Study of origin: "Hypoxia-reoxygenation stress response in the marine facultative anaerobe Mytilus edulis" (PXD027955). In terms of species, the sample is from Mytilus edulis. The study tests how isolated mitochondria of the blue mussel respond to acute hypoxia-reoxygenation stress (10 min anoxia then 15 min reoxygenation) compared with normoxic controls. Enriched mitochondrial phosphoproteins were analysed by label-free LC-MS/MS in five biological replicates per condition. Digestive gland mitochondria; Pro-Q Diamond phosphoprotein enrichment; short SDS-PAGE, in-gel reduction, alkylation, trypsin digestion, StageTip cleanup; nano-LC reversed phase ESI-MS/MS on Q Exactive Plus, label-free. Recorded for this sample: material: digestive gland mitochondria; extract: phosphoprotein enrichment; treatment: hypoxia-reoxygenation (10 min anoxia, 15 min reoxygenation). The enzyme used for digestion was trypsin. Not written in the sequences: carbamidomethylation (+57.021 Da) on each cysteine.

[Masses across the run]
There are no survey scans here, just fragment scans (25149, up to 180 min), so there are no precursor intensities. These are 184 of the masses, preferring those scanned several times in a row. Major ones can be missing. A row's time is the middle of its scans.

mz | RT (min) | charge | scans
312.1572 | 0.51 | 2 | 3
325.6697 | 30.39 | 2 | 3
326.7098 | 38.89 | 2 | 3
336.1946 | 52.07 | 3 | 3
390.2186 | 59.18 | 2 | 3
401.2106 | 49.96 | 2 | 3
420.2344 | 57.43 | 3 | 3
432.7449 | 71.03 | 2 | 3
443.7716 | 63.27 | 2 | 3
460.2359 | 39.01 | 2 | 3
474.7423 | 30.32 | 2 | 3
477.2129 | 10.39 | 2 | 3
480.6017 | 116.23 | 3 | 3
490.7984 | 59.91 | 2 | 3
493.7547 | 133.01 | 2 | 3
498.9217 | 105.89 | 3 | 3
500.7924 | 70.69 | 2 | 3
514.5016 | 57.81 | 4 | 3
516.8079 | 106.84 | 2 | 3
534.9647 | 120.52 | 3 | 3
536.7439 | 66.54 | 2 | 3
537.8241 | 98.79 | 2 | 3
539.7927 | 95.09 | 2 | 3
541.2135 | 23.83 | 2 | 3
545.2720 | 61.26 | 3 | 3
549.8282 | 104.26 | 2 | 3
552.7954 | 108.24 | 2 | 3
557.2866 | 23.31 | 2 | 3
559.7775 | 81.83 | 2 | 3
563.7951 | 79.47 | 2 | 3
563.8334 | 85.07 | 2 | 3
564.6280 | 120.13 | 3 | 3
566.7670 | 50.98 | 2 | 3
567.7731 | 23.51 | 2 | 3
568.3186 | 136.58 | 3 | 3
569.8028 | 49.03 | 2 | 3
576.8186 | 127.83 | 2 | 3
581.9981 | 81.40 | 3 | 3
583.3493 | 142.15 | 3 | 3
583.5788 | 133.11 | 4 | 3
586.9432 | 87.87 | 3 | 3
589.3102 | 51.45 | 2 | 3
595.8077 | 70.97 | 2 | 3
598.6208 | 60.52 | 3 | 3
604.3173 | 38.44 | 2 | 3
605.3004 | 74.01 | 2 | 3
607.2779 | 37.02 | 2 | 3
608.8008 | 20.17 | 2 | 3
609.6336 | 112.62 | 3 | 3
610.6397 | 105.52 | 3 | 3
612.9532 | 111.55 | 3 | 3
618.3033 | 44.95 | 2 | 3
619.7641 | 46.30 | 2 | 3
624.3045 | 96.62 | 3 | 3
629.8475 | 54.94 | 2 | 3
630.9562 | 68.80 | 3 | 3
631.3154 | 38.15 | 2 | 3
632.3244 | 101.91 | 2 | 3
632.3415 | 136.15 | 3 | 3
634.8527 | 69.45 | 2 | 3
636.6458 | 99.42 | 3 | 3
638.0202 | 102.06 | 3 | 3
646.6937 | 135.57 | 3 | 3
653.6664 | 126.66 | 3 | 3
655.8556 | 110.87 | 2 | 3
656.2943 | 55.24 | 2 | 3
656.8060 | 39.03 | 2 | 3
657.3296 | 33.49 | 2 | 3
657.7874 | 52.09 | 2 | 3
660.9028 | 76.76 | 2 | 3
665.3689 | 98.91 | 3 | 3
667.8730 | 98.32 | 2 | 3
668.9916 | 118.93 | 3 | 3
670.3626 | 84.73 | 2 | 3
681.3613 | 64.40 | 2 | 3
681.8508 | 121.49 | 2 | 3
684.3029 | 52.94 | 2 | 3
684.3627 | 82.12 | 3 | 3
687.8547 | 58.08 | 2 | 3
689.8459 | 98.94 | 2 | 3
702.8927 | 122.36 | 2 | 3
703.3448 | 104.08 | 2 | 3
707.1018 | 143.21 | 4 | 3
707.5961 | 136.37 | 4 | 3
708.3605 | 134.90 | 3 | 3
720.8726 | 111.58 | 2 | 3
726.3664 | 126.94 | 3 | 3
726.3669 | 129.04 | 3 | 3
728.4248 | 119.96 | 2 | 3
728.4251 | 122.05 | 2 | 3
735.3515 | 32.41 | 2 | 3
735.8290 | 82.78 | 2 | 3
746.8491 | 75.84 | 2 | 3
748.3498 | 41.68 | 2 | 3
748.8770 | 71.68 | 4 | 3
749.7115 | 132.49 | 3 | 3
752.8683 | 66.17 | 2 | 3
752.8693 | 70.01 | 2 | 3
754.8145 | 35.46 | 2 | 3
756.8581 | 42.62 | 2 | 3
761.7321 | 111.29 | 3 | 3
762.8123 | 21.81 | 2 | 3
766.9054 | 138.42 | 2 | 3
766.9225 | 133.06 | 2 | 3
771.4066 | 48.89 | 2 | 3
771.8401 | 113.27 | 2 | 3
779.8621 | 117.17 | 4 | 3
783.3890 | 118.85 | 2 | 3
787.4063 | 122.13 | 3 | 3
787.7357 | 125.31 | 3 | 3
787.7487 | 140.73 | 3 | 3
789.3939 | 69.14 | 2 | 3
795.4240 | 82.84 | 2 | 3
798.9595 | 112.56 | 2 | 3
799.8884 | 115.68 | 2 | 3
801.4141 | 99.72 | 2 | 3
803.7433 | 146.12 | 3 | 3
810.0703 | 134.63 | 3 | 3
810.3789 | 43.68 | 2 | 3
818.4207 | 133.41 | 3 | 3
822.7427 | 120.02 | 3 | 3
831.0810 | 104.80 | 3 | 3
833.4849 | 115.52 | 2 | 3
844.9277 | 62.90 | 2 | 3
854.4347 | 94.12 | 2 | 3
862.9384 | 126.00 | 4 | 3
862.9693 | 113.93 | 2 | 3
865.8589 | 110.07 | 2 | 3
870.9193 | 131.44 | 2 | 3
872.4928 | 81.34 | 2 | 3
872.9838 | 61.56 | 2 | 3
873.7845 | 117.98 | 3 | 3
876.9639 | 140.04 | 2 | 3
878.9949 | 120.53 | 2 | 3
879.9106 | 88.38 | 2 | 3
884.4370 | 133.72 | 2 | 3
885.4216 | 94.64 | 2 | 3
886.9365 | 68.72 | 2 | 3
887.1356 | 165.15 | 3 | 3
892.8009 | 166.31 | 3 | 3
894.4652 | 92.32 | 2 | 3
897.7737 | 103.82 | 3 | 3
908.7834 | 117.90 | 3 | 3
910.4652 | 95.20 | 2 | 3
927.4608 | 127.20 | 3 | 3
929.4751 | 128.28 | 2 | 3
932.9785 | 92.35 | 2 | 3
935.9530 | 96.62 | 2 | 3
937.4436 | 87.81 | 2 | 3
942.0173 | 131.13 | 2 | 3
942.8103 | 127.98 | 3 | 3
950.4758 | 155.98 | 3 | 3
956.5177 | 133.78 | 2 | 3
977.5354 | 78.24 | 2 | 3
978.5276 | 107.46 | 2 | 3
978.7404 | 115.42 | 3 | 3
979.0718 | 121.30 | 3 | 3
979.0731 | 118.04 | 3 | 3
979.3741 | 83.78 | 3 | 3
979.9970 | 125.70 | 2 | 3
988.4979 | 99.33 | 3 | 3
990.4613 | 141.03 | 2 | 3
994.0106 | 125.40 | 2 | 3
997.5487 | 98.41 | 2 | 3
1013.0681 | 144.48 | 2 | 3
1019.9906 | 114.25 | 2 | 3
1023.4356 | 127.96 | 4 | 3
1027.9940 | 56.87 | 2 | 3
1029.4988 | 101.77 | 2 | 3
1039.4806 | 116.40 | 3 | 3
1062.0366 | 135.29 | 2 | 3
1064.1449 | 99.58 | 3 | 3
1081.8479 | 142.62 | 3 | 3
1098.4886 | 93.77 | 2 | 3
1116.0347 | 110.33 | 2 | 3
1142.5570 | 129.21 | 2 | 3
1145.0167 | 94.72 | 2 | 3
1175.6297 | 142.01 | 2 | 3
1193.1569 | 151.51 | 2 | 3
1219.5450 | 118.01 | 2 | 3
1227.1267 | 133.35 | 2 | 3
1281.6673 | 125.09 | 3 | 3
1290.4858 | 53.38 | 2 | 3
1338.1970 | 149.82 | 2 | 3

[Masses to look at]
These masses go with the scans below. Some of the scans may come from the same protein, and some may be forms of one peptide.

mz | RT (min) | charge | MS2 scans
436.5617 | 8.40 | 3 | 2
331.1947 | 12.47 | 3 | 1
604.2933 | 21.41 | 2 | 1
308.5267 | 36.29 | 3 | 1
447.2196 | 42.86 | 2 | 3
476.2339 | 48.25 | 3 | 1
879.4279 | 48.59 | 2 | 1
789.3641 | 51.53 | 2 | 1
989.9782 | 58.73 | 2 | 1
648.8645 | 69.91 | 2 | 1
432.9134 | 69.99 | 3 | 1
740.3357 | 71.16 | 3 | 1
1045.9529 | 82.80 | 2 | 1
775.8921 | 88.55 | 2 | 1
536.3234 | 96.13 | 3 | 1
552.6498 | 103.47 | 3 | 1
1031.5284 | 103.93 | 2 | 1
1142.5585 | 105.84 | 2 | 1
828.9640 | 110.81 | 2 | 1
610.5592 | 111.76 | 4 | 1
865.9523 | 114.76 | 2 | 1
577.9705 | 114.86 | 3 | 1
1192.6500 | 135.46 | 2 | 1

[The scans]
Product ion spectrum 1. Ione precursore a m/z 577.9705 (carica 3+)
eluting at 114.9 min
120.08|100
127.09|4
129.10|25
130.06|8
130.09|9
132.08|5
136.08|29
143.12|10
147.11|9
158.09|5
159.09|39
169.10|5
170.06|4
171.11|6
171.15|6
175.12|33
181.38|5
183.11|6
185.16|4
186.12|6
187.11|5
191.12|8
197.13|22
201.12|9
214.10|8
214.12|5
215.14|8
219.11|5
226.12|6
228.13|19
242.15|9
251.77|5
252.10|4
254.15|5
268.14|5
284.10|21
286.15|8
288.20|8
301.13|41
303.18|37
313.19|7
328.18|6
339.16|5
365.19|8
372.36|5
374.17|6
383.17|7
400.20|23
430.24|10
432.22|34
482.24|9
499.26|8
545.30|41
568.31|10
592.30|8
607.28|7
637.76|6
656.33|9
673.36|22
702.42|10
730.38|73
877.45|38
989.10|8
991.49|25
Interpreted peaks: 175.12 is y1 | 303.18 is y2 | 432.22 is y3 | 545.30 is y4 | 673.36 is y5 | 730.38 is y6 | 877.45 is y7 | 991.49 is y8 | 301.13 is b2 | 400.20 is b3 | 499.26 is b4 | 158.09 is y1-NH3 | 286.15 is y2-NH3 | 656.33 is y5-NH3 | 328.18 is y5-H2O²⁺ | 284.10 is b2-NH3 | 383.17 is b3-NH3 | 482.24 is b4-NH3 | 186.12 is internal NV-CO | 214.12 is internal NV | 228.13 is internal VQ | 242.15 is internal QI | 313.19 is internal NVV | 120.08 is imm. F | 159.09 is imm. W
Peptide call: WNVVQINFGQIEQR at M+1
Probability: 0.98
From: Uncharacterized protein (MEDL_31903, A0A8S3SAZ6)

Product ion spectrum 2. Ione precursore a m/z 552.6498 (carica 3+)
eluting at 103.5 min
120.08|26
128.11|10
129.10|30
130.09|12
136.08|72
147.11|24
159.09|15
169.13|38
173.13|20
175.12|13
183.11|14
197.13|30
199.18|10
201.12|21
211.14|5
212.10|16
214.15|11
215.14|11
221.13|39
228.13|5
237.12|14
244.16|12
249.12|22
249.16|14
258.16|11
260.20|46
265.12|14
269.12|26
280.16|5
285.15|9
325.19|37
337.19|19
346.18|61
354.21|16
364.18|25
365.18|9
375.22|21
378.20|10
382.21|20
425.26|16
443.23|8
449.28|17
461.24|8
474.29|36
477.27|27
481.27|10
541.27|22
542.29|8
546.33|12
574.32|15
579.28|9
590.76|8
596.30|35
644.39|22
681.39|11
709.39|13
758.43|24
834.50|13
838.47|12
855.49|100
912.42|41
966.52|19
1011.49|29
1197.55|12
Interpreted peaks: 147.11 is y1 | 260.20 is y2 | 375.22 is y3 | 474.29 is y4 | 644.39 is y6 | 758.43 is y7 | 855.49 is y8 | 201.12 is b2 | 364.18 is b3 | 477.27 is b4 | 574.32 is b5 | 129.10 is y1-H2O | 130.09 is y1-NH3 | 838.47 is y8-NH3 | 966.52 is y9-NH3 | 183.11 is b2-H2O | 346.18 is b3-H2O | 173.13 is a2 | 449.28 is a4 | 546.33 is a5 | 169.13 is internal PV-CO | 197.13 is internal PV | 211.14 is internal LP | 212.10 is internal PN | 228.13 is internal VQ | 237.12 is internal TY-CO | 265.12 is internal TY | 269.12 is internal PNG | 285.15 is internal NGI | 325.19 is internal PVQ | 378.20 is internal TYL | 382.21 is internal PNGI | 481.27 is internal PNGIV | 596.30 is internal PNGIVD | 136.08 is imm. Y
Peptide call: VTYLPVQPNGIVDLK
Probability: 0.99
From: cysteine desulfurase (MEDL_41806, A0A8S3T4Y5)
Another precursor seems to contribute: TFLVWVNEEDHLR (3+, m/z 553.28): 175.12 is y1 | 249.12 is b2 | 425.26 is y3 | 912.42 is y7 | 1011.49 is y8 | 1197.55 is y9

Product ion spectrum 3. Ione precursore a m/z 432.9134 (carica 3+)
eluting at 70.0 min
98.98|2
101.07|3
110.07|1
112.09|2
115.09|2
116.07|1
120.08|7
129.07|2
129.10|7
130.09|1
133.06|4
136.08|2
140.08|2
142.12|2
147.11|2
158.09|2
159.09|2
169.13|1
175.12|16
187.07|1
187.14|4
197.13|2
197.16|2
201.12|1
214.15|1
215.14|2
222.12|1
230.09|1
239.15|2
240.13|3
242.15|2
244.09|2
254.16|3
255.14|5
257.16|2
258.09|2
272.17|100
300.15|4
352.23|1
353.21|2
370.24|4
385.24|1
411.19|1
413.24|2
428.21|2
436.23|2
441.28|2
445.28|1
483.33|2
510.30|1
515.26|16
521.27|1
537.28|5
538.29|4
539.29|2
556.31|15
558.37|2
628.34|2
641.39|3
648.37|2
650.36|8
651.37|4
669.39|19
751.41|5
Interpreted peaks: 175.12 is y1 | 272.17 is y2 | 515.26 is y5 | 628.34 is y6 | 257.16 is b2 | 370.24 is b3 | 441.28 is b4 | 556.31 is b5 | 669.39 is b6 | 158.09 is y1-NH3 | 254.16 is y2-H2O | 255.14 is y2-NH3 | 239.15 is b2-H2O | 240.13 is b2-NH3 | 120.08 is b2-H2O²⁺ | 352.23 is b3-H2O | 353.21 is b3-NH3 | 538.29 is b5-H2O | 641.39 is a6 | 129.07 is internal GA | 187.07 is internal AD | 214.15 is internal QI-CO | 242.15 is internal QI | 244.09 is internal GAD | 300.15 is internal IAD | 413.24 is internal IADL | 101.07 is imm. Q | 112.09 is imm. R-NH3
Peptide call: KQIADLIGADPR
Probability: 0.99
From: cysteine desulfurase (MEDL_41806, A0A8S3T4Y5)

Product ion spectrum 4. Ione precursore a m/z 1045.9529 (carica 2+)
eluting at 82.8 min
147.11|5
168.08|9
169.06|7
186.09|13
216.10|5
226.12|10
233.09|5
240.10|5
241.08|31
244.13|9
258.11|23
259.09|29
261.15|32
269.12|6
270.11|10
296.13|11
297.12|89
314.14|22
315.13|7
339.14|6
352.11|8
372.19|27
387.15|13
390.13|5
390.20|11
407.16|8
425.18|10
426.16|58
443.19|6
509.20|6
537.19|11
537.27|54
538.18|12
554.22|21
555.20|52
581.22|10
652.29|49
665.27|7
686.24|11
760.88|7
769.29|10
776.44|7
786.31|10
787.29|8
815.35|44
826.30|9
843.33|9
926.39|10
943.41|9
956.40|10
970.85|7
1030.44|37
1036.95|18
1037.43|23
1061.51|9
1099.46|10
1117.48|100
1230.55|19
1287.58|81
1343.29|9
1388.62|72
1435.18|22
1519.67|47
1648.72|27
Interpreted peaks: 147.11 is y1 | 261.15 is y2 | 390.20 is y3 | 537.27 is y4 | 652.29 is y5 | 815.35 is y6 | 943.41 is y7 | 1030.44 is y8 | 1117.48 is y9 | 1230.55 is y10 | 1287.58 is y11 | 1388.62 is y12 | 1519.67 is y13 | 1648.72 is y14 | 186.09 is b2 | 314.14 is b3 | 443.19 is b4 | 244.13 is y2-NH3 | 372.19 is y3-H2O | 926.39 is y7-NH3 | 1099.46 is y9-H2O | 168.08 is b2-H2O | 169.06 is b2-NH3 | 296.13 is b3-H2O | 297.12 is b3-NH3 | 425.18 is b4-H2O | 426.16 is b4-NH3 | 554.22 is b5-H2O | 555.20 is b5-NH3 | 686.24 is b6-NH3 | 786.31 is b7-H2O | 787.29 is b7-NH3 | 843.33 is b8-H2O | 956.40 is b9-H2O | 1036.95 is prec-H2O²⁺ | 1037.43 is prec-NH3²⁺ | 216.10 is internal SQ | 233.09 is internal MT | 240.10 is internal QE-H2O | 241.08 is internal EE-H2O | 258.11 is internal QE | 259.09 is internal EE | 315.13 is internal GQE | 387.15 is internal QEE | 390.13 is internal EEM | 407.16 is internal QYD
Peptide call: QGQEEMTGISSQYDFENK
Probability: 0.99
From: Uncharacterized protein (MEDL_11222, A0A8S3QT49)

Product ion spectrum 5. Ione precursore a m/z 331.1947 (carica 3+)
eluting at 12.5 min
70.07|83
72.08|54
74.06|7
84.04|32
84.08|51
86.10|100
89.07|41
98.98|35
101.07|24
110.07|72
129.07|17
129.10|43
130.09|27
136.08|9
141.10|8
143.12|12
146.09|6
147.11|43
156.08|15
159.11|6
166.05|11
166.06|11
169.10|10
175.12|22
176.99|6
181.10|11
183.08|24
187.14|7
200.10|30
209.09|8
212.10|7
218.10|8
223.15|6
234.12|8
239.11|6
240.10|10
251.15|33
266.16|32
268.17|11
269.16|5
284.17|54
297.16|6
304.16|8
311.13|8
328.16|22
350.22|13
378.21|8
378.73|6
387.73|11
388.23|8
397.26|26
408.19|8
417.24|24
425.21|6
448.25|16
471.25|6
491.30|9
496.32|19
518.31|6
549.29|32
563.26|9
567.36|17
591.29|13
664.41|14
Interpreted peaks: 147.11 is y1 | 74.06 is y1²⁺ | 284.17 is y2 | 397.26 is y3 | 496.32 is y4 | 567.36 is y5 | 664.41 is y6 | 200.10 is b2 | 328.16 is b3 | 425.21 is b4 | 129.10 is y1-H2O | 130.09 is y1-NH3 | 266.16 is y2-H2O | 388.23 is y7-NH3²⁺ | 183.08 is b2-NH3 | 311.13 is b3-NH3 | 408.19 is b4-NH3 | 141.10 is internal PA-CO | 169.10 is internal PA | 223.15 is internal IH-CO | 251.15 is internal IH | 268.17 is internal PAV | 297.16 is internal QPA | 350.22 is internal VIH | 518.31 is internal PAVIH | 70.07 is imm. P | 72.08 is imm. V | 84.04 is imm. Q-NH3 | 84.08 is imm. K-NH3 | 86.10 is imm. L/I | 101.07 is imm. Q | 110.07 is imm. H
Peptide call: AQQPAVIHK
Probability: 0.99
From: RALA (MEDL_5912, A0A8S3Q2M6)

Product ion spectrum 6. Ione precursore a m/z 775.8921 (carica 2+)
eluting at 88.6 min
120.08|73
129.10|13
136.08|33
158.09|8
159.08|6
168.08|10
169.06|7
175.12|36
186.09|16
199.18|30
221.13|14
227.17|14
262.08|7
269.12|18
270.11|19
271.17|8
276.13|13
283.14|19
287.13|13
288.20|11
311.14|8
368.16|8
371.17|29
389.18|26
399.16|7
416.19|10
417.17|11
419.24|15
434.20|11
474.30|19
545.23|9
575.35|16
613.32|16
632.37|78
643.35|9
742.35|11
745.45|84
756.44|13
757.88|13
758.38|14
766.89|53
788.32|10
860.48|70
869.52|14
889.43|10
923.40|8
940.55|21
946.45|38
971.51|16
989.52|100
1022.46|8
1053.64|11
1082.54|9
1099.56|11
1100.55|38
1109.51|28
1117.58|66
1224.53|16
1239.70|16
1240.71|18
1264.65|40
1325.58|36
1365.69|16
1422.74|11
Interpreted peaks: 175.12 is y1 | 288.20 is y2 | 474.30 is y4 | 575.35 is y5 | 632.37 is y6 | 745.45 is y7 | 860.48 is y8 | 989.52 is y9 | 1117.58 is y10 | 1264.65 is y11 | 1365.69 is y12 | 186.09 is b2 | 287.13 is b3 | 434.20 is b4 | 271.17 is y2-NH3 | 971.51 is y9-H2O | 1099.56 is y10-H2O | 1100.55 is y10-NH3 | 168.08 is b2-H2O | 169.06 is b2-NH3 | 269.12 is b3-H2O | 270.11 is b3-NH3 | 416.19 is b4-H2O | 417.17 is b4-NH3 | 545.23 is b5-NH3 | 788.32 is b7-H2O | 158.09 is a2 | 766.89 is prec-H2O²⁺ | 159.08 is internal GT | 276.13 is internal FQ | 120.08 is imm. F
Peptide call: QGTFQEDLGTSVLR
Probability: 0.99
From: Uncharacterized protein (MEDL_31903, A0A8S3SAZ6)
Another precursor seems to contribute: ILTDYGFEGHPFR (2+, m/z 776.38): 227.17 is b2 | 419.24 is y3 | 613.32 is y5 | 889.43 is y7 | 946.45 is y8 | 1109.51 is y9 | 1224.53 is y10 | 1325.58 is y11

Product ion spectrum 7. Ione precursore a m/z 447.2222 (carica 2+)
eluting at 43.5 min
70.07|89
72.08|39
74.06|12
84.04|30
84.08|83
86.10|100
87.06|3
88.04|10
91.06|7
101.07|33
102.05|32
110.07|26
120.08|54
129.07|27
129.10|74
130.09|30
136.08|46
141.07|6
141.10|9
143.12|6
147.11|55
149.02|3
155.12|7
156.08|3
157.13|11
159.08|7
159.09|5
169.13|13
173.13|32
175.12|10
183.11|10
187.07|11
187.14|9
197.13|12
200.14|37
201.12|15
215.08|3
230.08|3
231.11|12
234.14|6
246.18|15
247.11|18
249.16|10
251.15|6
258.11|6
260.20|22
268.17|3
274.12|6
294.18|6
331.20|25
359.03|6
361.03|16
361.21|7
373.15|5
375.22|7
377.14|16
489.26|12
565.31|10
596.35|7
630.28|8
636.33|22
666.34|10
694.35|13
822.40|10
Interpreted peaks: 147.11 is y1 | 260.20 is y2 | 375.22 is y3 | 489.26 is y4 | 636.33 is y5 | 822.40 is y7 | 129.07 is b2 | 258.11 is b3 | 129.10 is y1-H2O | 130.09 is y1-NH3 | 101.07 is a2 | 377.14 is internal FND | 84.04 is imm. E-H2O | 84.08 is imm. K-NH3 | 86.10 is imm. L/I | 87.06 is imm. N | 88.04 is imm. D | 102.05 is imm. E | 120.08 is imm. F
Peptide call: AGEFNDLK
Probability: 0.99
From: DECR1 (MEDL_25847, A0A8S3S4K5)

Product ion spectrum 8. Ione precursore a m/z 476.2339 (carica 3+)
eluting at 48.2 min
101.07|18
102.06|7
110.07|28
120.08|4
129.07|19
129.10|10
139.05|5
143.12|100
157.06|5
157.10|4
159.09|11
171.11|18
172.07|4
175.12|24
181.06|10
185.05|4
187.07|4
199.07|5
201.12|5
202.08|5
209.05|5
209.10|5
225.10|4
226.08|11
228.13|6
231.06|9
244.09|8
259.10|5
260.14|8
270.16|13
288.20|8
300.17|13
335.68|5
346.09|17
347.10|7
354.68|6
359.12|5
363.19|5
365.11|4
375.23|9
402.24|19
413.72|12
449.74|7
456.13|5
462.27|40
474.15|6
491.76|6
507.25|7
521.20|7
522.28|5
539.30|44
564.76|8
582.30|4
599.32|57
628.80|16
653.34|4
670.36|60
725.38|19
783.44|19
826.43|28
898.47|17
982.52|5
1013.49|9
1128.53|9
Interpreted peaks: 175.12 is y1 | 288.20 is y2 | 375.23 is y3 | 462.27 is y4 | 599.32 is y5 | 300.17 is y5²⁺ | 670.36 is y6 | 335.68 is y6²⁺ | 783.44 is y7 | 898.47 is y8 | 449.74 is y8²⁺ | 1013.49 is y9 | 507.25 is y9²⁺ | 1128.53 is y10 | 564.76 is y10²⁺ | 628.80 is y12²⁺ | 171.11 is b2 | 228.13 is b3 | 582.30 is y5-NH3 | 653.34 is y6-NH3 | 143.12 is a2 | 101.07 is internal GA-CO | 129.07 is internal GA | 129.10 is internal VG-CO | 157.10 is internal VG | 187.07 is internal AD | 201.12 is internal SI | 209.10 is internal AH | 225.10 is internal HS | 231.06 is internal DD | 244.09 is internal GAD | 346.09 is internal DDD | 359.12 is internal GADD | 110.07 is imm. H
Peptide call: AVGADDDLAHSSIR
Probability: 0.99
From: cysteine desulfurase (MEDL_41806, A0A8S3T4Y5)

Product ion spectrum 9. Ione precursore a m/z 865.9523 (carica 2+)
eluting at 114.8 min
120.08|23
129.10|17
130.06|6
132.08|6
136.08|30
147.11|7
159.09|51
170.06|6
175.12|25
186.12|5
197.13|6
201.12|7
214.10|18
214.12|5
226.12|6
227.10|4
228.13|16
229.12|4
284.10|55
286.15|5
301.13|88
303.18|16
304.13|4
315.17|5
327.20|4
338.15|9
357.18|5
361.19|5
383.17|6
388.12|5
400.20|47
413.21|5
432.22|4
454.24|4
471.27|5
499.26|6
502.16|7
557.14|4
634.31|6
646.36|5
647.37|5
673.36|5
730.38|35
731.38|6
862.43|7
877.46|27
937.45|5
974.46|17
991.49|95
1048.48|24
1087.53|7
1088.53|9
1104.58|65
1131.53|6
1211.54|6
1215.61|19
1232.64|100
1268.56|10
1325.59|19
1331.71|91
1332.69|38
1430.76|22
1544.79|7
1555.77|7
Interpreted peaks: 175.12 is y1 | 303.18 is y2 | 432.22 is y3 | 673.36 is y5 | 730.38 is y6 | 877.46 is y7 | 991.49 is y8 | 1104.58 is y9 | 1232.64 is y10 | 1331.71 is y11 | 1430.76 is y12 | 1544.79 is y13 | 301.13 is b2 | 400.20 is b3 | 499.26 is b4 | 286.15 is y2-NH3 | 974.46 is y8-NH3 | 1215.61 is y10-NH3 | 284.10 is b2-NH3 | 383.17 is b3-NH3 | 471.27 is a4 | 186.12 is internal NV-CO | 214.12 is internal NV | 228.13 is internal VQ | 327.20 is internal VVQ | 120.08 is imm. F | 159.09 is imm. W
Peptide call: WNVVQINFGQIEQR
Probability: 0.99
From: Uncharacterized protein (MEDL_31903, A0A8S3SAZ6)

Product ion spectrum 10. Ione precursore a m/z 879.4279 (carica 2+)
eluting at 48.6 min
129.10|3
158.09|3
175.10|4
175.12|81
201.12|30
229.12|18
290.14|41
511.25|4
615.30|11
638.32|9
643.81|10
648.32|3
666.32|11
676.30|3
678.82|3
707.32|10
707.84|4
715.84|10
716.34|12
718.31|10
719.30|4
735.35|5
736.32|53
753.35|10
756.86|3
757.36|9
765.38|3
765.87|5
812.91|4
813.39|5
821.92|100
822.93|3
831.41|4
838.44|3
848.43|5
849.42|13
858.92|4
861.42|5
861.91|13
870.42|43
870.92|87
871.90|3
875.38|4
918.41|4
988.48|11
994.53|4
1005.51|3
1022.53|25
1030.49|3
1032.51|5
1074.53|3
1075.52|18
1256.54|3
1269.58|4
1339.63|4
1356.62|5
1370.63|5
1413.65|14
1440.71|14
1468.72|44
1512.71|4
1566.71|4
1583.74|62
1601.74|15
Interpreted peaks: 175.12 is y1 | 290.14 is y2 | 736.32 is y6 | 1005.51 is y8 | 615.30 is y10²⁺ | 643.81 is y11²⁺ | 715.84 is y13²⁺ | 765.38 is y14²⁺ | 821.92 is y15²⁺ | 229.12 is b2 | 666.32 is b7 | 753.35 is b8 | 1022.53 is b10 | 1468.72 is b14 | 1583.74 is b15 | 158.09 is y1-NH3 | 718.31 is y6-H2O | 719.30 is y6-NH3 | 988.48 is y8-NH3 | 1074.53 is y9-H2O | 1075.52 is y9-NH3 | 1356.62 is y12-NH3 | 678.82 is y12-NH3²⁺ | 1413.65 is y13-NH3 | 707.32 is y13-NH3²⁺ | 1512.71 is y14-NH3 | 756.86 is y14-NH3²⁺ | 812.91 is y15-H2O²⁺ | 511.25 is b6-H2O | 735.35 is b8-H2O | 848.43 is b9-H2O | 1566.71 is b15-NH3 | 201.12 is a2 | 638.32 is a7 | 994.53 is a10 | 1440.71 is a14 | 870.42 is prec-H2O²⁺ | 870.92 is prec-NH3²⁺ | 716.34 is y13²⁺ M+1 | 765.87 is y14²⁺ M+1
Peptide call: DIVGSGHSIRPGYEDR
Probability: 0.99
From: Uncharacterized protein (MEDL_11222, A0A8S3QT49)

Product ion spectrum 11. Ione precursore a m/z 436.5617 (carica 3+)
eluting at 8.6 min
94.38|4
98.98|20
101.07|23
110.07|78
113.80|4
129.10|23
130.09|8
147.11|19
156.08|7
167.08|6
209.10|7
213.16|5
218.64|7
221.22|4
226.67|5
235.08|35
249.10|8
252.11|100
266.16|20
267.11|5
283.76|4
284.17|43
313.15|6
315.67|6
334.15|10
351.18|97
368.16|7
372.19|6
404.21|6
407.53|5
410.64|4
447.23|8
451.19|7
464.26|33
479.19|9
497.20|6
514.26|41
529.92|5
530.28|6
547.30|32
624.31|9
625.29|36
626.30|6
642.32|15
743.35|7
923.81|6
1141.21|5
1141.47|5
Interpreted peaks: 147.11 is y1 | 284.17 is y2 | 514.26 is y4 | 642.32 is y5 | 372.19 is y6²⁺ | 252.11 is b2 | 351.18 is b3 | 464.26 is b4 | 129.10 is y1-H2O | 130.09 is y1-NH3 | 266.16 is y2-H2O | 624.31 is y5-H2O | 625.29 is y5-NH3 | 313.15 is y5-NH3²⁺ | 235.08 is b2-NH3 | 334.15 is b3-NH3 | 447.23 is b4-NH3 | 547.30 is b5-H2O | 213.16 is internal VI | 249.10 is internal EH-H2O | 267.11 is internal EH | 368.16 is internal TEH | 101.07 is imm. Q | 110.07 is imm. H
Peptide call: NHVITTQTEHK
Probability: 0.99
From: cysteine desulfurase (MEDL_41806, A0A8S3T4Y5)

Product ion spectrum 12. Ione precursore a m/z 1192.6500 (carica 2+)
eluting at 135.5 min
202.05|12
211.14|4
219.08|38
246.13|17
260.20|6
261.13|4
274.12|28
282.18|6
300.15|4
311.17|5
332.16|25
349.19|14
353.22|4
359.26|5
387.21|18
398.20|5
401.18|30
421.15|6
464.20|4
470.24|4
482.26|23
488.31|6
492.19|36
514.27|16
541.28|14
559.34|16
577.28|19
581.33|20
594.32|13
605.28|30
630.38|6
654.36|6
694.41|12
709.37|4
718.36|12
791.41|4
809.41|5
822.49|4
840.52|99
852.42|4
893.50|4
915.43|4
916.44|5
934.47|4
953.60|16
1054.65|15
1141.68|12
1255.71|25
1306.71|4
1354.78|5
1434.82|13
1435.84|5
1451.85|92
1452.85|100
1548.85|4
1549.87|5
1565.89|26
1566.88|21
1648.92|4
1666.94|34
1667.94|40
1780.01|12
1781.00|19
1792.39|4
Interpreted peaks: 260.20 is y2 | 359.26 is y3 | 488.31 is y4 | 559.34 is y5 | 630.38 is y6 | 840.52 is y8 | 953.60 is y9 | 1054.65 is y10 | 1141.68 is y11 | 1255.71 is y12 | 1354.78 is y13 | 1451.85 is y14 | 1565.89 is y15 | 1666.94 is y16 | 1780.01 is y17 | 219.08 is b2 | 332.16 is b3 | 492.19 is b4 | 605.28 is b5 | 718.36 is b6 | 1434.82 is y14-NH3 | 1548.85 is y15-NH3 | 1648.92 is y16-H2O | 541.28 is b5-CH4SO | 654.36 is b6-CH4SO | 915.43 is b8-H2O | 464.20 is a4 | 577.28 is a5 | 211.14 is internal LP | 246.13 is internal IC-CO | 261.13 is internal M[+15.9949]I | 274.12 is internal IC | 282.18 is internal PLA | 300.15 is internal AEV | 311.17 is internal NPV | 353.22 is internal PLAA | 387.21 is internal ICI | 398.20 is internal PVNS | 421.15 is internal M[+15.9949]IC | 482.26 is internal PLAAE | 581.33 is internal PLAAEV | 1452.85 is y14 M+1 | 1667.94 is y16 M+1 | 1781.00 is y17 M+1
Peptide call: AM[+15.9949]ICIITNPVNSTLPLAAEVLK
Probability: 0.99
From: Malate dehydrogenase, mitochondrial (MEDL_62807, A0A8S3V8Q7)

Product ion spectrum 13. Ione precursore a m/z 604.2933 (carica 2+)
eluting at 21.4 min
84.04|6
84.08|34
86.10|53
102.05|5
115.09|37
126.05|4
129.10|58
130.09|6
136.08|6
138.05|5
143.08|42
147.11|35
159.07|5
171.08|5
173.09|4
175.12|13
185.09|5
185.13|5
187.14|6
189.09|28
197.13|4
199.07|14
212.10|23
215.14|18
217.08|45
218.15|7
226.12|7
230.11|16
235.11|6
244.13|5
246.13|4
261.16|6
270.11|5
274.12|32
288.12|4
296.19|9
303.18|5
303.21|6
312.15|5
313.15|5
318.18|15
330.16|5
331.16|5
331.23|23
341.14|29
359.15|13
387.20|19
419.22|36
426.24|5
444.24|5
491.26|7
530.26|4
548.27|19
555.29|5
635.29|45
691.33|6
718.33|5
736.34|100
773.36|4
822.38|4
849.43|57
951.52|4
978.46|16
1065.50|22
Interpreted peaks: 147.11 is y1 | 261.16 is y2 | 318.18 is y3 | 419.22 is y4 | 548.27 is y5 | 635.29 is y6 | 736.34 is y7 | 849.43 is y8 | 978.46 is y9 | 1065.50 is y10 | 143.08 is b2 | 230.11 is b3 | 359.15 is b4 | 129.10 is y1-H2O | 130.09 is y1-NH3 | 244.13 is y2-NH3 | 530.26 is y5-H2O | 718.33 is y7-H2O | 212.10 is b3-H2O | 341.14 is b4-H2O | 115.09 is a2 | 331.16 is a4 | 159.07 is internal AS | 171.08 is internal TS-H2O | 187.14 is internal IT-CO | 189.09 is internal TS | 197.13 is internal IT-H2O | 199.07 is internal SE-H2O | 215.14 is internal IT | 217.08 is internal SE | 270.11 is internal ASE-H2O | 288.12 is internal ASE | 312.15 is internal SEI-H2O | 330.16 is internal SEI | 84.04 is imm. E-H2O | 84.08 is imm. K-NH3 | 86.10 is imm. L/I | 102.05 is imm. E
Peptide call: AASEITSETGNK
Probability: 0.99
From: DECR1 (MEDL_25847, A0A8S3S4K5)

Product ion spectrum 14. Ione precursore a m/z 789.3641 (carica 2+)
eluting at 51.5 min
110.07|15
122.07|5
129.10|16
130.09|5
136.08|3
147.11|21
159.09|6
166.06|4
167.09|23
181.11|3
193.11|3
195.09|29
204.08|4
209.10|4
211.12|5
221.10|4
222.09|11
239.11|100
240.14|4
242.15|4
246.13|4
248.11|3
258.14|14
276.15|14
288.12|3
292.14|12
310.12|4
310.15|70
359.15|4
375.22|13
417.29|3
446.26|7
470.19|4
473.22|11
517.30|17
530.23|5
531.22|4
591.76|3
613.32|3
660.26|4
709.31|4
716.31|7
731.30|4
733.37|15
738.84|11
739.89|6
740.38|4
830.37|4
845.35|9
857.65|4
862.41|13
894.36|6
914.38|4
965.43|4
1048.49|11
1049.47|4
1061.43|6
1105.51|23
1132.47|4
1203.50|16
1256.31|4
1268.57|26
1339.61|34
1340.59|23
Interpreted peaks: 147.11 is y1 | 276.15 is y2 | 375.22 is y3 | 446.26 is y4 | 517.30 is y5 | 733.37 is y7 | 862.41 is y8 | 1048.49 is y9 | 1105.51 is y10 | 1268.57 is y11 | 1339.61 is y12 | 738.84 is y13²⁺ | 239.11 is b2 | 310.15 is b3 | 473.22 is b4 | 530.23 is b5 | 716.31 is b6 | 845.35 is b7 | 1061.43 is b9 | 531.22 is b9²⁺ | 1132.47 is b10 | 1203.50 is b11 | 129.10 is y1-H2O | 130.09 is y1-NH3 | 258.14 is y2-H2O | 221.10 is b2-H2O | 292.14 is b3-H2O | 914.38 is b8-H2O | 211.12 is a2 | 181.11 is internal HA-CO | 209.10 is internal HA | 242.15 is internal AAV | 288.12 is internal SEA | 359.15 is internal SEAA | 110.07 is imm. H | 136.08 is imm. Y | 159.09 is imm. W
Peptide call: THAYGWESEAAVEK
Probability: 0.99
From: cysteine desulfurase (MEDL_41806, A0A8S3T4Y5)

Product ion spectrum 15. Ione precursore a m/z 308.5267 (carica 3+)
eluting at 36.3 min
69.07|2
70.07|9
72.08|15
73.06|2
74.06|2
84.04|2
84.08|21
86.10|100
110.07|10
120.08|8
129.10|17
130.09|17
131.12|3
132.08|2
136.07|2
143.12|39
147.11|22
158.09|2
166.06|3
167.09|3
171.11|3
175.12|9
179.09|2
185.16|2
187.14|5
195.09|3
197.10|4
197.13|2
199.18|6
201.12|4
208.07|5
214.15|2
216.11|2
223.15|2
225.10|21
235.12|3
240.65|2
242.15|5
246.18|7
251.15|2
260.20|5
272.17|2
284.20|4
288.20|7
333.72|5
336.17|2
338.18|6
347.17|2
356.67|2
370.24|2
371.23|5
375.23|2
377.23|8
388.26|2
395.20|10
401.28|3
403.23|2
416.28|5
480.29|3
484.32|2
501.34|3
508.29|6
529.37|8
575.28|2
Interpreted peaks: 147.11 is y1 | 74.06 is y1²⁺ | 246.18 is y2 | 416.28 is y4 | 529.37 is y5 | 333.72 is y6²⁺ | 377.23 is y7²⁺ | 171.11 is b2 | 395.20 is b4 | 508.29 is b5 | 129.10 is y1-H2O | 130.09 is y1-NH3 | 143.12 is a2 | 480.29 is a5 | 197.10 is internal SH-CO | 201.12 is internal LS | 223.15 is internal HI-CO | 225.10 is internal SH | 251.15 is internal HI | 284.20 is internal IGI | 338.18 is internal LSH | 72.08 is imm. V | 84.08 is imm. K-NH3 | 86.10 is imm. L/I | 110.07 is imm. H
Peptide call: GLSHIGIVK
Probability: 0.99
From: lysophospholipase (MEDL_19568, A0A8S3REG6)

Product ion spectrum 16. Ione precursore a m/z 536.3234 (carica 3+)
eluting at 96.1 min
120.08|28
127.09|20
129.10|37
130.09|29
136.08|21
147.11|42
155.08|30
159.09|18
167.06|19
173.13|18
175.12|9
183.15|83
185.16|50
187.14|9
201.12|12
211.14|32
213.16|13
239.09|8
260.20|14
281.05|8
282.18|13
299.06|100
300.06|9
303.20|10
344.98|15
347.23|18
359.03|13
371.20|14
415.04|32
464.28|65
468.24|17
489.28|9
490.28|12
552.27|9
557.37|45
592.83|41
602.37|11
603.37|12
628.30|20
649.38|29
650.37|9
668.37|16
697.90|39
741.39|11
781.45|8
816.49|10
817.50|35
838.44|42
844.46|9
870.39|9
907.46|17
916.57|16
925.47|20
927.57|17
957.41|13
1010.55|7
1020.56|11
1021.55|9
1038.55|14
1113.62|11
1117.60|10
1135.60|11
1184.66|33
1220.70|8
Interpreted peaks: 147.11 is y1 | 260.20 is y2 | 347.23 is y3 | 557.37 is y5 | 927.57 is y8 | 464.28 is y8²⁺ | 1113.62 is y10 | 1184.66 is y11 | 592.83 is y11²⁺ | 649.38 is y12²⁺ | 697.90 is y13²⁺ | 213.16 is b2 | 129.10 is y1-H2O | 130.09 is y1-NH3 | 185.16 is a2 | 282.18 is internal PIA | 371.20 is internal DVR | 468.24 is internal PIAAD
Peptide call: VLPIAADVRDPLSIK
Probability: 0.99
From: DECR1 (MEDL_25847, A0A8S3S4K5)

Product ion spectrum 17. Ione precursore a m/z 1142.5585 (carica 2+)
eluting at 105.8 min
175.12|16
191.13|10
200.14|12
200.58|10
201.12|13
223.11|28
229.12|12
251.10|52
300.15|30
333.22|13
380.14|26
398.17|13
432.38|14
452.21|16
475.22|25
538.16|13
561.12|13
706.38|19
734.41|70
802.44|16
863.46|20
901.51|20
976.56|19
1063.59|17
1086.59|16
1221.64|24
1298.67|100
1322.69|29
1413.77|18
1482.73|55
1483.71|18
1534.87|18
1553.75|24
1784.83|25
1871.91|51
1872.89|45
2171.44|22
Interpreted peaks: 175.12 is y1 | 734.41 is y6 | 863.46 is y7 | 976.56 is y8 | 1063.59 is y9 | 1221.64 is y11 | 1322.69 is y12 | 1482.73 is y13 | 1553.75 is y14 | 1784.83 is y17 | 1871.91 is y18 | 229.12 is b2 | 300.15 is b3 | 201.12 is a2 | 223.11 is internal SY-CO | 251.10 is internal SY
Peptide call: DIALSSGSACTSASLEPSYVLR
Probability: 0.99
From: cysteine desulfurase (MEDL_41806, A0A8S3T4Y5)

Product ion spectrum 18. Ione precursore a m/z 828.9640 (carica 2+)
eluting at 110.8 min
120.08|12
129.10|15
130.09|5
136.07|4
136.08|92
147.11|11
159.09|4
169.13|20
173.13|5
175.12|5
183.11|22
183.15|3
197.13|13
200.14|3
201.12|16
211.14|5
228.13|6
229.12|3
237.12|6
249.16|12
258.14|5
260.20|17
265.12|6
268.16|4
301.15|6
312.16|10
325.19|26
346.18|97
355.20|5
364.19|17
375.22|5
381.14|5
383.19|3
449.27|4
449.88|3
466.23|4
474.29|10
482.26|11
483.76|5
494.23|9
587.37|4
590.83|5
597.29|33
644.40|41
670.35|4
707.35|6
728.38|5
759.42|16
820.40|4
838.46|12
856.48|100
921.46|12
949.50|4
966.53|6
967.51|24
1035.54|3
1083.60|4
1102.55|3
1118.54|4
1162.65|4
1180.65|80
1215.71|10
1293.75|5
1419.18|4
Compared with scan 2, this peptide measures about 0.99 Da heavier. The peaks in common include scan 2's b2, b3, y1, y2, y3, y4 and y6. Shifted by that mass: that scan's y7 to 759.42, y8 to 856.48.
Interpreted peaks: 147.11 is y1 | 260.20 is y2 | 375.22 is y3 | 474.29 is y4 | 587.37 is y5 | 644.40 is y6 | 759.42 is y7 | 856.48 is y8 | 1083.60 is y10 | 1180.65 is y11 | 590.83 is y11²⁺ | 1293.75 is y12 | 201.12 is b2 | 364.19 is b3 | 129.10 is y1-H2O | 130.09 is y1-NH3 | 838.46 is y8-H2O | 966.53 is y9-H2O | 967.51 is y9-NH3 | 483.76 is y9-H2O²⁺ | 1162.65 is y11-H2O | 183.11 is b2-H2O | 346.18 is b3-H2O | 173.13 is a2 | 169.13 is internal PV-CO | 183.15 is internal LP-CO | 197.13 is internal PV | 200.14 is internal VQ-CO | 211.14 is internal LP | 228.13 is internal VQ | 229.12 is internal DL | 237.12 is internal TY-CO | 265.12 is internal TY | 325.19 is internal PVQ | 383.19 is internal PN[+0.9840]GI | 482.26 is internal PN[+0.9840]GIV | 597.29 is internal PN[+0.9840]GIVD | 136.08 is imm. Y
Peptide call: VTYLPVQPN[+0.9840]GIVDLK
Probability: 0.99
From: cysteine desulfurase (MEDL_41806, A0A8S3T4Y5)

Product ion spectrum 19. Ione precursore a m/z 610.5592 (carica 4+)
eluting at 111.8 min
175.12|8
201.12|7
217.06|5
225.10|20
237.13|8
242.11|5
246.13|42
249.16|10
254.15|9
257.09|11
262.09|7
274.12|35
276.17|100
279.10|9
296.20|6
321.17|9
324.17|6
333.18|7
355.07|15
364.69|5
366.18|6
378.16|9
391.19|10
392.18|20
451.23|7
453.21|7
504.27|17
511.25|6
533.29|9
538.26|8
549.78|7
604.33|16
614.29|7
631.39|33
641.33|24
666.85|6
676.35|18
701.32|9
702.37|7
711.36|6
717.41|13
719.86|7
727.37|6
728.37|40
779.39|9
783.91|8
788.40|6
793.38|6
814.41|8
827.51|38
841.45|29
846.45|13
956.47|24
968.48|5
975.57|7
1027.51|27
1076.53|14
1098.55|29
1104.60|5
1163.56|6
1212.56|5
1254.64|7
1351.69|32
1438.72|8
Interpreted peaks: 175.12 is y1 | 276.17 is y2 | 391.19 is y3 | 504.27 is y4 | 641.33 is y5 | 321.17 is y5²⁺ | 728.37 is y6 | 364.69 is y6²⁺ | 841.45 is y7 | 956.47 is y8 | 1027.51 is y9 | 1098.55 is y10 | 549.78 is y10²⁺ | 1254.64 is y12 | 1351.69 is y13 | 676.35 is y13²⁺ | 1438.72 is y14 | 719.86 is y14²⁺ | 788.40 is y15²⁺ | 274.12 is b2 | 779.39 is y15-H2O²⁺ | 246.13 is a2 | 201.12 is internal LS | 225.10 is internal HS | 237.13 is internal VH | 242.11 is internal SPG | 254.15 is internal PGV | 279.10 is internal YD | 324.17 is internal VHS | 366.18 is internal HID | 378.16 is internal YDV | 392.18 is internal LYD | 451.23 is internal DVVH | 453.21 is internal DLSH | 511.25 is internal PGVAAD
Peptide call: LCLYDVVHSPGVAADLSHIDTR at M+1
Probability: 0.99
From: Malate dehydrogenase, mitochondrial (MEDL_62807, A0A8S3V8Q7)

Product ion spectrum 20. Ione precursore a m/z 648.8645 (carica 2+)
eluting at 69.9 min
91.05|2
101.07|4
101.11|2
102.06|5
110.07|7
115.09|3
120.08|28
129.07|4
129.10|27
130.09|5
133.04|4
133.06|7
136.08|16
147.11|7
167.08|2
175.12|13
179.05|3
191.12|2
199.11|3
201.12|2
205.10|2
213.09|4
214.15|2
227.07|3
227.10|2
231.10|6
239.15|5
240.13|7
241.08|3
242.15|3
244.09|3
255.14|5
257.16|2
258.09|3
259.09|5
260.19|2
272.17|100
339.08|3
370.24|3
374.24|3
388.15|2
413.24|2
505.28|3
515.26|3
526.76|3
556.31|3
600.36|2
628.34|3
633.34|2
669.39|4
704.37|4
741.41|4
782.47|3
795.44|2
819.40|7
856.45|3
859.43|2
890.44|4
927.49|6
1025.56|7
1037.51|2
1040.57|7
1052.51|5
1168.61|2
Same neutral mass as scan 3, at another charge and at about the same time. Shared peaks include scan 3's b2, b3, b5, b6, y1, y2, y5 and y6.
Interpreted peaks: 175.12 is y1 | 272.17 is y2 | 515.26 is y5 | 628.34 is y6 | 741.41 is y7 | 856.45 is y8 | 927.49 is y9 | 1040.57 is y10 | 1168.61 is y11 | 257.16 is b2 | 370.24 is b3 | 556.31 is b5 | 669.39 is b6 | 782.47 is b7 | 1025.56 is b10 | 255.14 is y2-NH3 | 239.15 is b2-H2O | 240.13 is b2-NH3 | 101.11 is a1 | 129.07 is internal GA | 213.09 is internal DP | 214.15 is internal QI-CO | 242.15 is internal QI | 244.09 is internal GAD | 413.24 is internal IADL | 101.07 is imm. Q
Peptide call: KQIADLIGADPR
Probability: 0.99
From: cysteine desulfurase (MEDL_41806, A0A8S3T4Y5)

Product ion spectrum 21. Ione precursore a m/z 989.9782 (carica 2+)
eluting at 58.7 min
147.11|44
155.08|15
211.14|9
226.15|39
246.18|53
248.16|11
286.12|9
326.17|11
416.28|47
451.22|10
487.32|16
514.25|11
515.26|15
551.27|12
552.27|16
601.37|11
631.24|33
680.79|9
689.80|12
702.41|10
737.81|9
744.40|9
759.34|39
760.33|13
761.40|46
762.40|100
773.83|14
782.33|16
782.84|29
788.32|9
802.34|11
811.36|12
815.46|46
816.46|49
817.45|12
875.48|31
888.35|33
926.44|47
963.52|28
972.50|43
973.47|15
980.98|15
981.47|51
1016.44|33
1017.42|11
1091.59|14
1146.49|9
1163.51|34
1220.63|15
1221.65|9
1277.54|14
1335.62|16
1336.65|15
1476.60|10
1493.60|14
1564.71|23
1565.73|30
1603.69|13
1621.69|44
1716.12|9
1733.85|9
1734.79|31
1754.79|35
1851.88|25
Interpreted peaks: 147.11 is y1 | 246.18 is y2 | 416.28 is y4 | 487.32 is y5 | 601.37 is y6 | 702.41 is y7 | 816.46 is y8 | 963.52 is y9 | 1091.59 is y10 | 1220.63 is y11 | 1565.73 is y14 | 226.15 is b2 | 515.26 is b5 | 759.34 is b7 | 1016.44 is b9 | 1163.51 is b10 | 1277.54 is b11 | 689.80 is b12²⁺ | 782.33 is b14²⁺ | 1146.49 is b10-NH3 | 680.79 is b12-H2O²⁺ | 737.81 is b13-H2O²⁺ | 773.83 is b14-NH3²⁺ | 1603.69 is b15-NH3 | 802.34 is b15-NH3²⁺ | 980.98 is prec-H2O²⁺ | 981.47 is prec-NH3²⁺ | 155.08 is internal PG | 286.12 is internal PGM | 631.24 is internal PGMTED | 782.84 is b14²⁺ M+1
Peptide call: KPGMTEDEQFNTNAGIVK
Probability: 0.99
From: Malate dehydrogenase, mitochondrial (MEDL_62807, A0A8S3V8Q7)

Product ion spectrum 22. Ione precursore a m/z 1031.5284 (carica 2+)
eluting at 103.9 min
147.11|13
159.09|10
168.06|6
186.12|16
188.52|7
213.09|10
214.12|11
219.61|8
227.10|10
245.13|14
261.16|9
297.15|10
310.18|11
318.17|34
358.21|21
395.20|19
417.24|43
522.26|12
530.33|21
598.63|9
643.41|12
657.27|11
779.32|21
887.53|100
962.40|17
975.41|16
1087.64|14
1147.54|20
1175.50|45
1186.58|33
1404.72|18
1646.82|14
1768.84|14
Interpreted peaks: 147.11 is y1 | 261.16 is y2 | 318.17 is y3 | 417.24 is y4 | 530.33 is y5 | 643.41 is y6 | 887.53 is y8 | 1087.64 is y10 | 1404.72 is y13 | 214.12 is b2 | 1175.50 is b11 | 186.12 is a2 | 245.13 is internal PF | 358.21 is internal IPF
Peptide call: NVNSDKSDDSIPFLLVGNK
Probability: 0.99
From: RALA (MEDL_5912, A0A8S3Q2M6)

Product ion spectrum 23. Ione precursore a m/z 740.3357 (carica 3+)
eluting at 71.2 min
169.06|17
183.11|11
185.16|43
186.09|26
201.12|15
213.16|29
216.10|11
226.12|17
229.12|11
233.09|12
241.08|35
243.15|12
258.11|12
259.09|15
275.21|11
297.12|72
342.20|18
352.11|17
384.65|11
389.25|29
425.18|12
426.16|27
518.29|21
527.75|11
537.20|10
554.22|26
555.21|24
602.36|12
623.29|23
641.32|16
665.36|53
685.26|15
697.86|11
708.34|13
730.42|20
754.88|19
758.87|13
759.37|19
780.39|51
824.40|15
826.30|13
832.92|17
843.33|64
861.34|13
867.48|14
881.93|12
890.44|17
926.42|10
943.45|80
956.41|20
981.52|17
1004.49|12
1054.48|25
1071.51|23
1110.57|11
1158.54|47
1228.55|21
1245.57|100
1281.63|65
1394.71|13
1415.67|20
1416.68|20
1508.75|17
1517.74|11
Against scan 4, this peptide measures about 128.09 Da heavier. Shared peaks include scan 4's b2. Moved by the same mass: that scan's y1 to 275.21 (y2 here), y2 to 389.25 (y3 here), y3 to 518.29 (y4 here), y4 to 665.36 (y5 here), y5 to 780.39 (y6 here).
Interpreted peaks: 275.21 is y2 | 389.25 is y3 | 518.29 is y4 | 665.36 is y5 | 780.39 is y6 | 943.45 is y7 | 1071.51 is y8 | 1158.54 is y9 | 1245.57 is y10 | 623.29 is y10²⁺ | 1415.67 is y12 | 708.34 is y12²⁺ | 758.87 is y13²⁺ | 186.09 is b2 | 861.34 is b8 | 926.42 is y7-NH3 | 1054.48 is y8-NH3 | 527.75 is y8-NH3²⁺ | 1228.55 is y10-NH3 | 169.06 is b2-NH3 | 297.12 is b3-NH3 | 425.18 is b4-H2O | 426.16 is b4-NH3 | 554.22 is b5-H2O | 555.21 is b5-NH3 | 685.26 is b6-H2O | 843.33 is b8-H2O | 956.41 is b9-H2O | 183.11 is internal IS-H2O | 201.12 is internal IS | 216.10 is internal SQ | 233.09 is internal MT | 241.08 is internal EE-H2O | 243.15 is internal NK | 258.11 is internal QE | 259.09 is internal EE | 759.37 is y13²⁺ M+1 | 1416.68 is y12 M+1
Peptide call: QGQEEMTGISSQYDFENKK
Probability: 0.99
From: Uncharacterized protein (MEDL_11222, A0A8S3QT49)

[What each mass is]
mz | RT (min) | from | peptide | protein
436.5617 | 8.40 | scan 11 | NHVITTQTEHK | cysteine desulfurase (A0A8S3T4Y5)
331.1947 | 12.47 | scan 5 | AQQPAVIHK | RALA (A0A8S3Q2M6)
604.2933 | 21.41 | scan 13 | AASEITSETGNK | DECR1 (A0A8S3S4K5)
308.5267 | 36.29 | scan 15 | GLSHIGIVK | lysophospholipase (A0A8S3REG6)
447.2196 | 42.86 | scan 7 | AGEFNDLK | DECR1 (A0A8S3S4K5)
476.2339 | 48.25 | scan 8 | AVGADDDLAHSSIR | cysteine desulfurase (A0A8S3T4Y5)
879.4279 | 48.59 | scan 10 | DIVGSGHSIRPGYEDR | Uncharacterized protein (A0A8S3QT49)
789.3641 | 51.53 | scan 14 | THAYGWESEAAVEK | cysteine desulfurase (A0A8S3T4Y5)
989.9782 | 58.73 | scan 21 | KPGMTEDEQFNTNAGIVK | Malate dehydrogenase, mitochondrial (A0A8S3V8Q7)
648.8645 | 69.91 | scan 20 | KQIADLIGADPR | cysteine desulfurase (A0A8S3T4Y5)
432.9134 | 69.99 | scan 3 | KQIADLIGADPR | cysteine desulfurase (A0A8S3T4Y5)
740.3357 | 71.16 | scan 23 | QGQEEMTGISSQYDFENKK | Uncharacterized protein (A0A8S3QT49)
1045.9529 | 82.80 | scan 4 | QGQEEMTGISSQYDFENK | Uncharacterized protein (A0A8S3QT49)
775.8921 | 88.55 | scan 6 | QGTFQEDLGTSVLR | Uncharacterized protein (A0A8S3SAZ6)
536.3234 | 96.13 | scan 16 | VLPIAADVRDPLSIK | DECR1 (A0A8S3S4K5)
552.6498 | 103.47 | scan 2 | VTYLPVQPNGIVDLK | cysteine desulfurase (A0A8S3T4Y5)
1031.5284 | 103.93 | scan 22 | NVNSDKSDDSIPFLLVGNK | RALA (A0A8S3Q2M6)
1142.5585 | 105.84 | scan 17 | DIALSSGSACTSASLEPSYVLR | cysteine desulfurase (A0A8S3T4Y5)
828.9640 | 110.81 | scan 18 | VTYLPVQPN[+0.9840]GIVDLK | cysteine desulfurase (A0A8S3T4Y5)
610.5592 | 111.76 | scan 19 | LCLYDVVHSPGVAADLSHIDTR at M+1 | Malate dehydrogenase, mitochondrial (A0A8S3V8Q7)
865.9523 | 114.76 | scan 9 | WNVVQINFGQIEQR | Uncharacterized protein (A0A8S3SAZ6)
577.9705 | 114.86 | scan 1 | WNVVQINFGQIEQR at M+1 | Uncharacterized protein (A0A8S3SAZ6)
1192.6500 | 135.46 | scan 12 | AM[+15.9949]ICIITNPVNSTLPLAAEVLK | Malate dehydrogenase, mitochondrial (A0A8S3V8Q7)

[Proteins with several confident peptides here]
- Scans 1, 6 and 9: 2 peptides of Uncharacterized protein (MEDL_31903, A0A8S3SAZ6). These scans cover residues 90-103 and 152-165 of its 401 residues.
- Scans 2, 3, 8, 11, 14, 17, 18 and 20: 6 peptides of cysteine desulfurase (MEDL_41806, A0A8S3T4Y5). These scans cover residues 94-107, 110-121, 149-159, 175-189 and 374-409 of its 439 residues.
- Scans 4, 10 and 23: 3 peptides of Uncharacterized protein (MEDL_11222, A0A8S3QT49). These scans cover residues 438-453 and 560-578 of its 1413 residues.
- Scans 5 and 22: 2 peptides of RALA (MEDL_5912, A0A8S3Q2M6). These scans cover residues 41-49 and 184-202 of its 277 residues.
- Scans 7, 13 and 16: 3 peptides of DECR1 (MEDL_25847, A0A8S3S4K5). These scans cover residues 100-126 and 309-316 of its 336 residues.
- Scans 12, 19 and 21: 3 peptides of Malate dehydrogenase, mitochondrial (MEDL_62807, A0A8S3V8Q7). These scans cover residues 58-79, 110-127 and 140-161 of its 341 residues.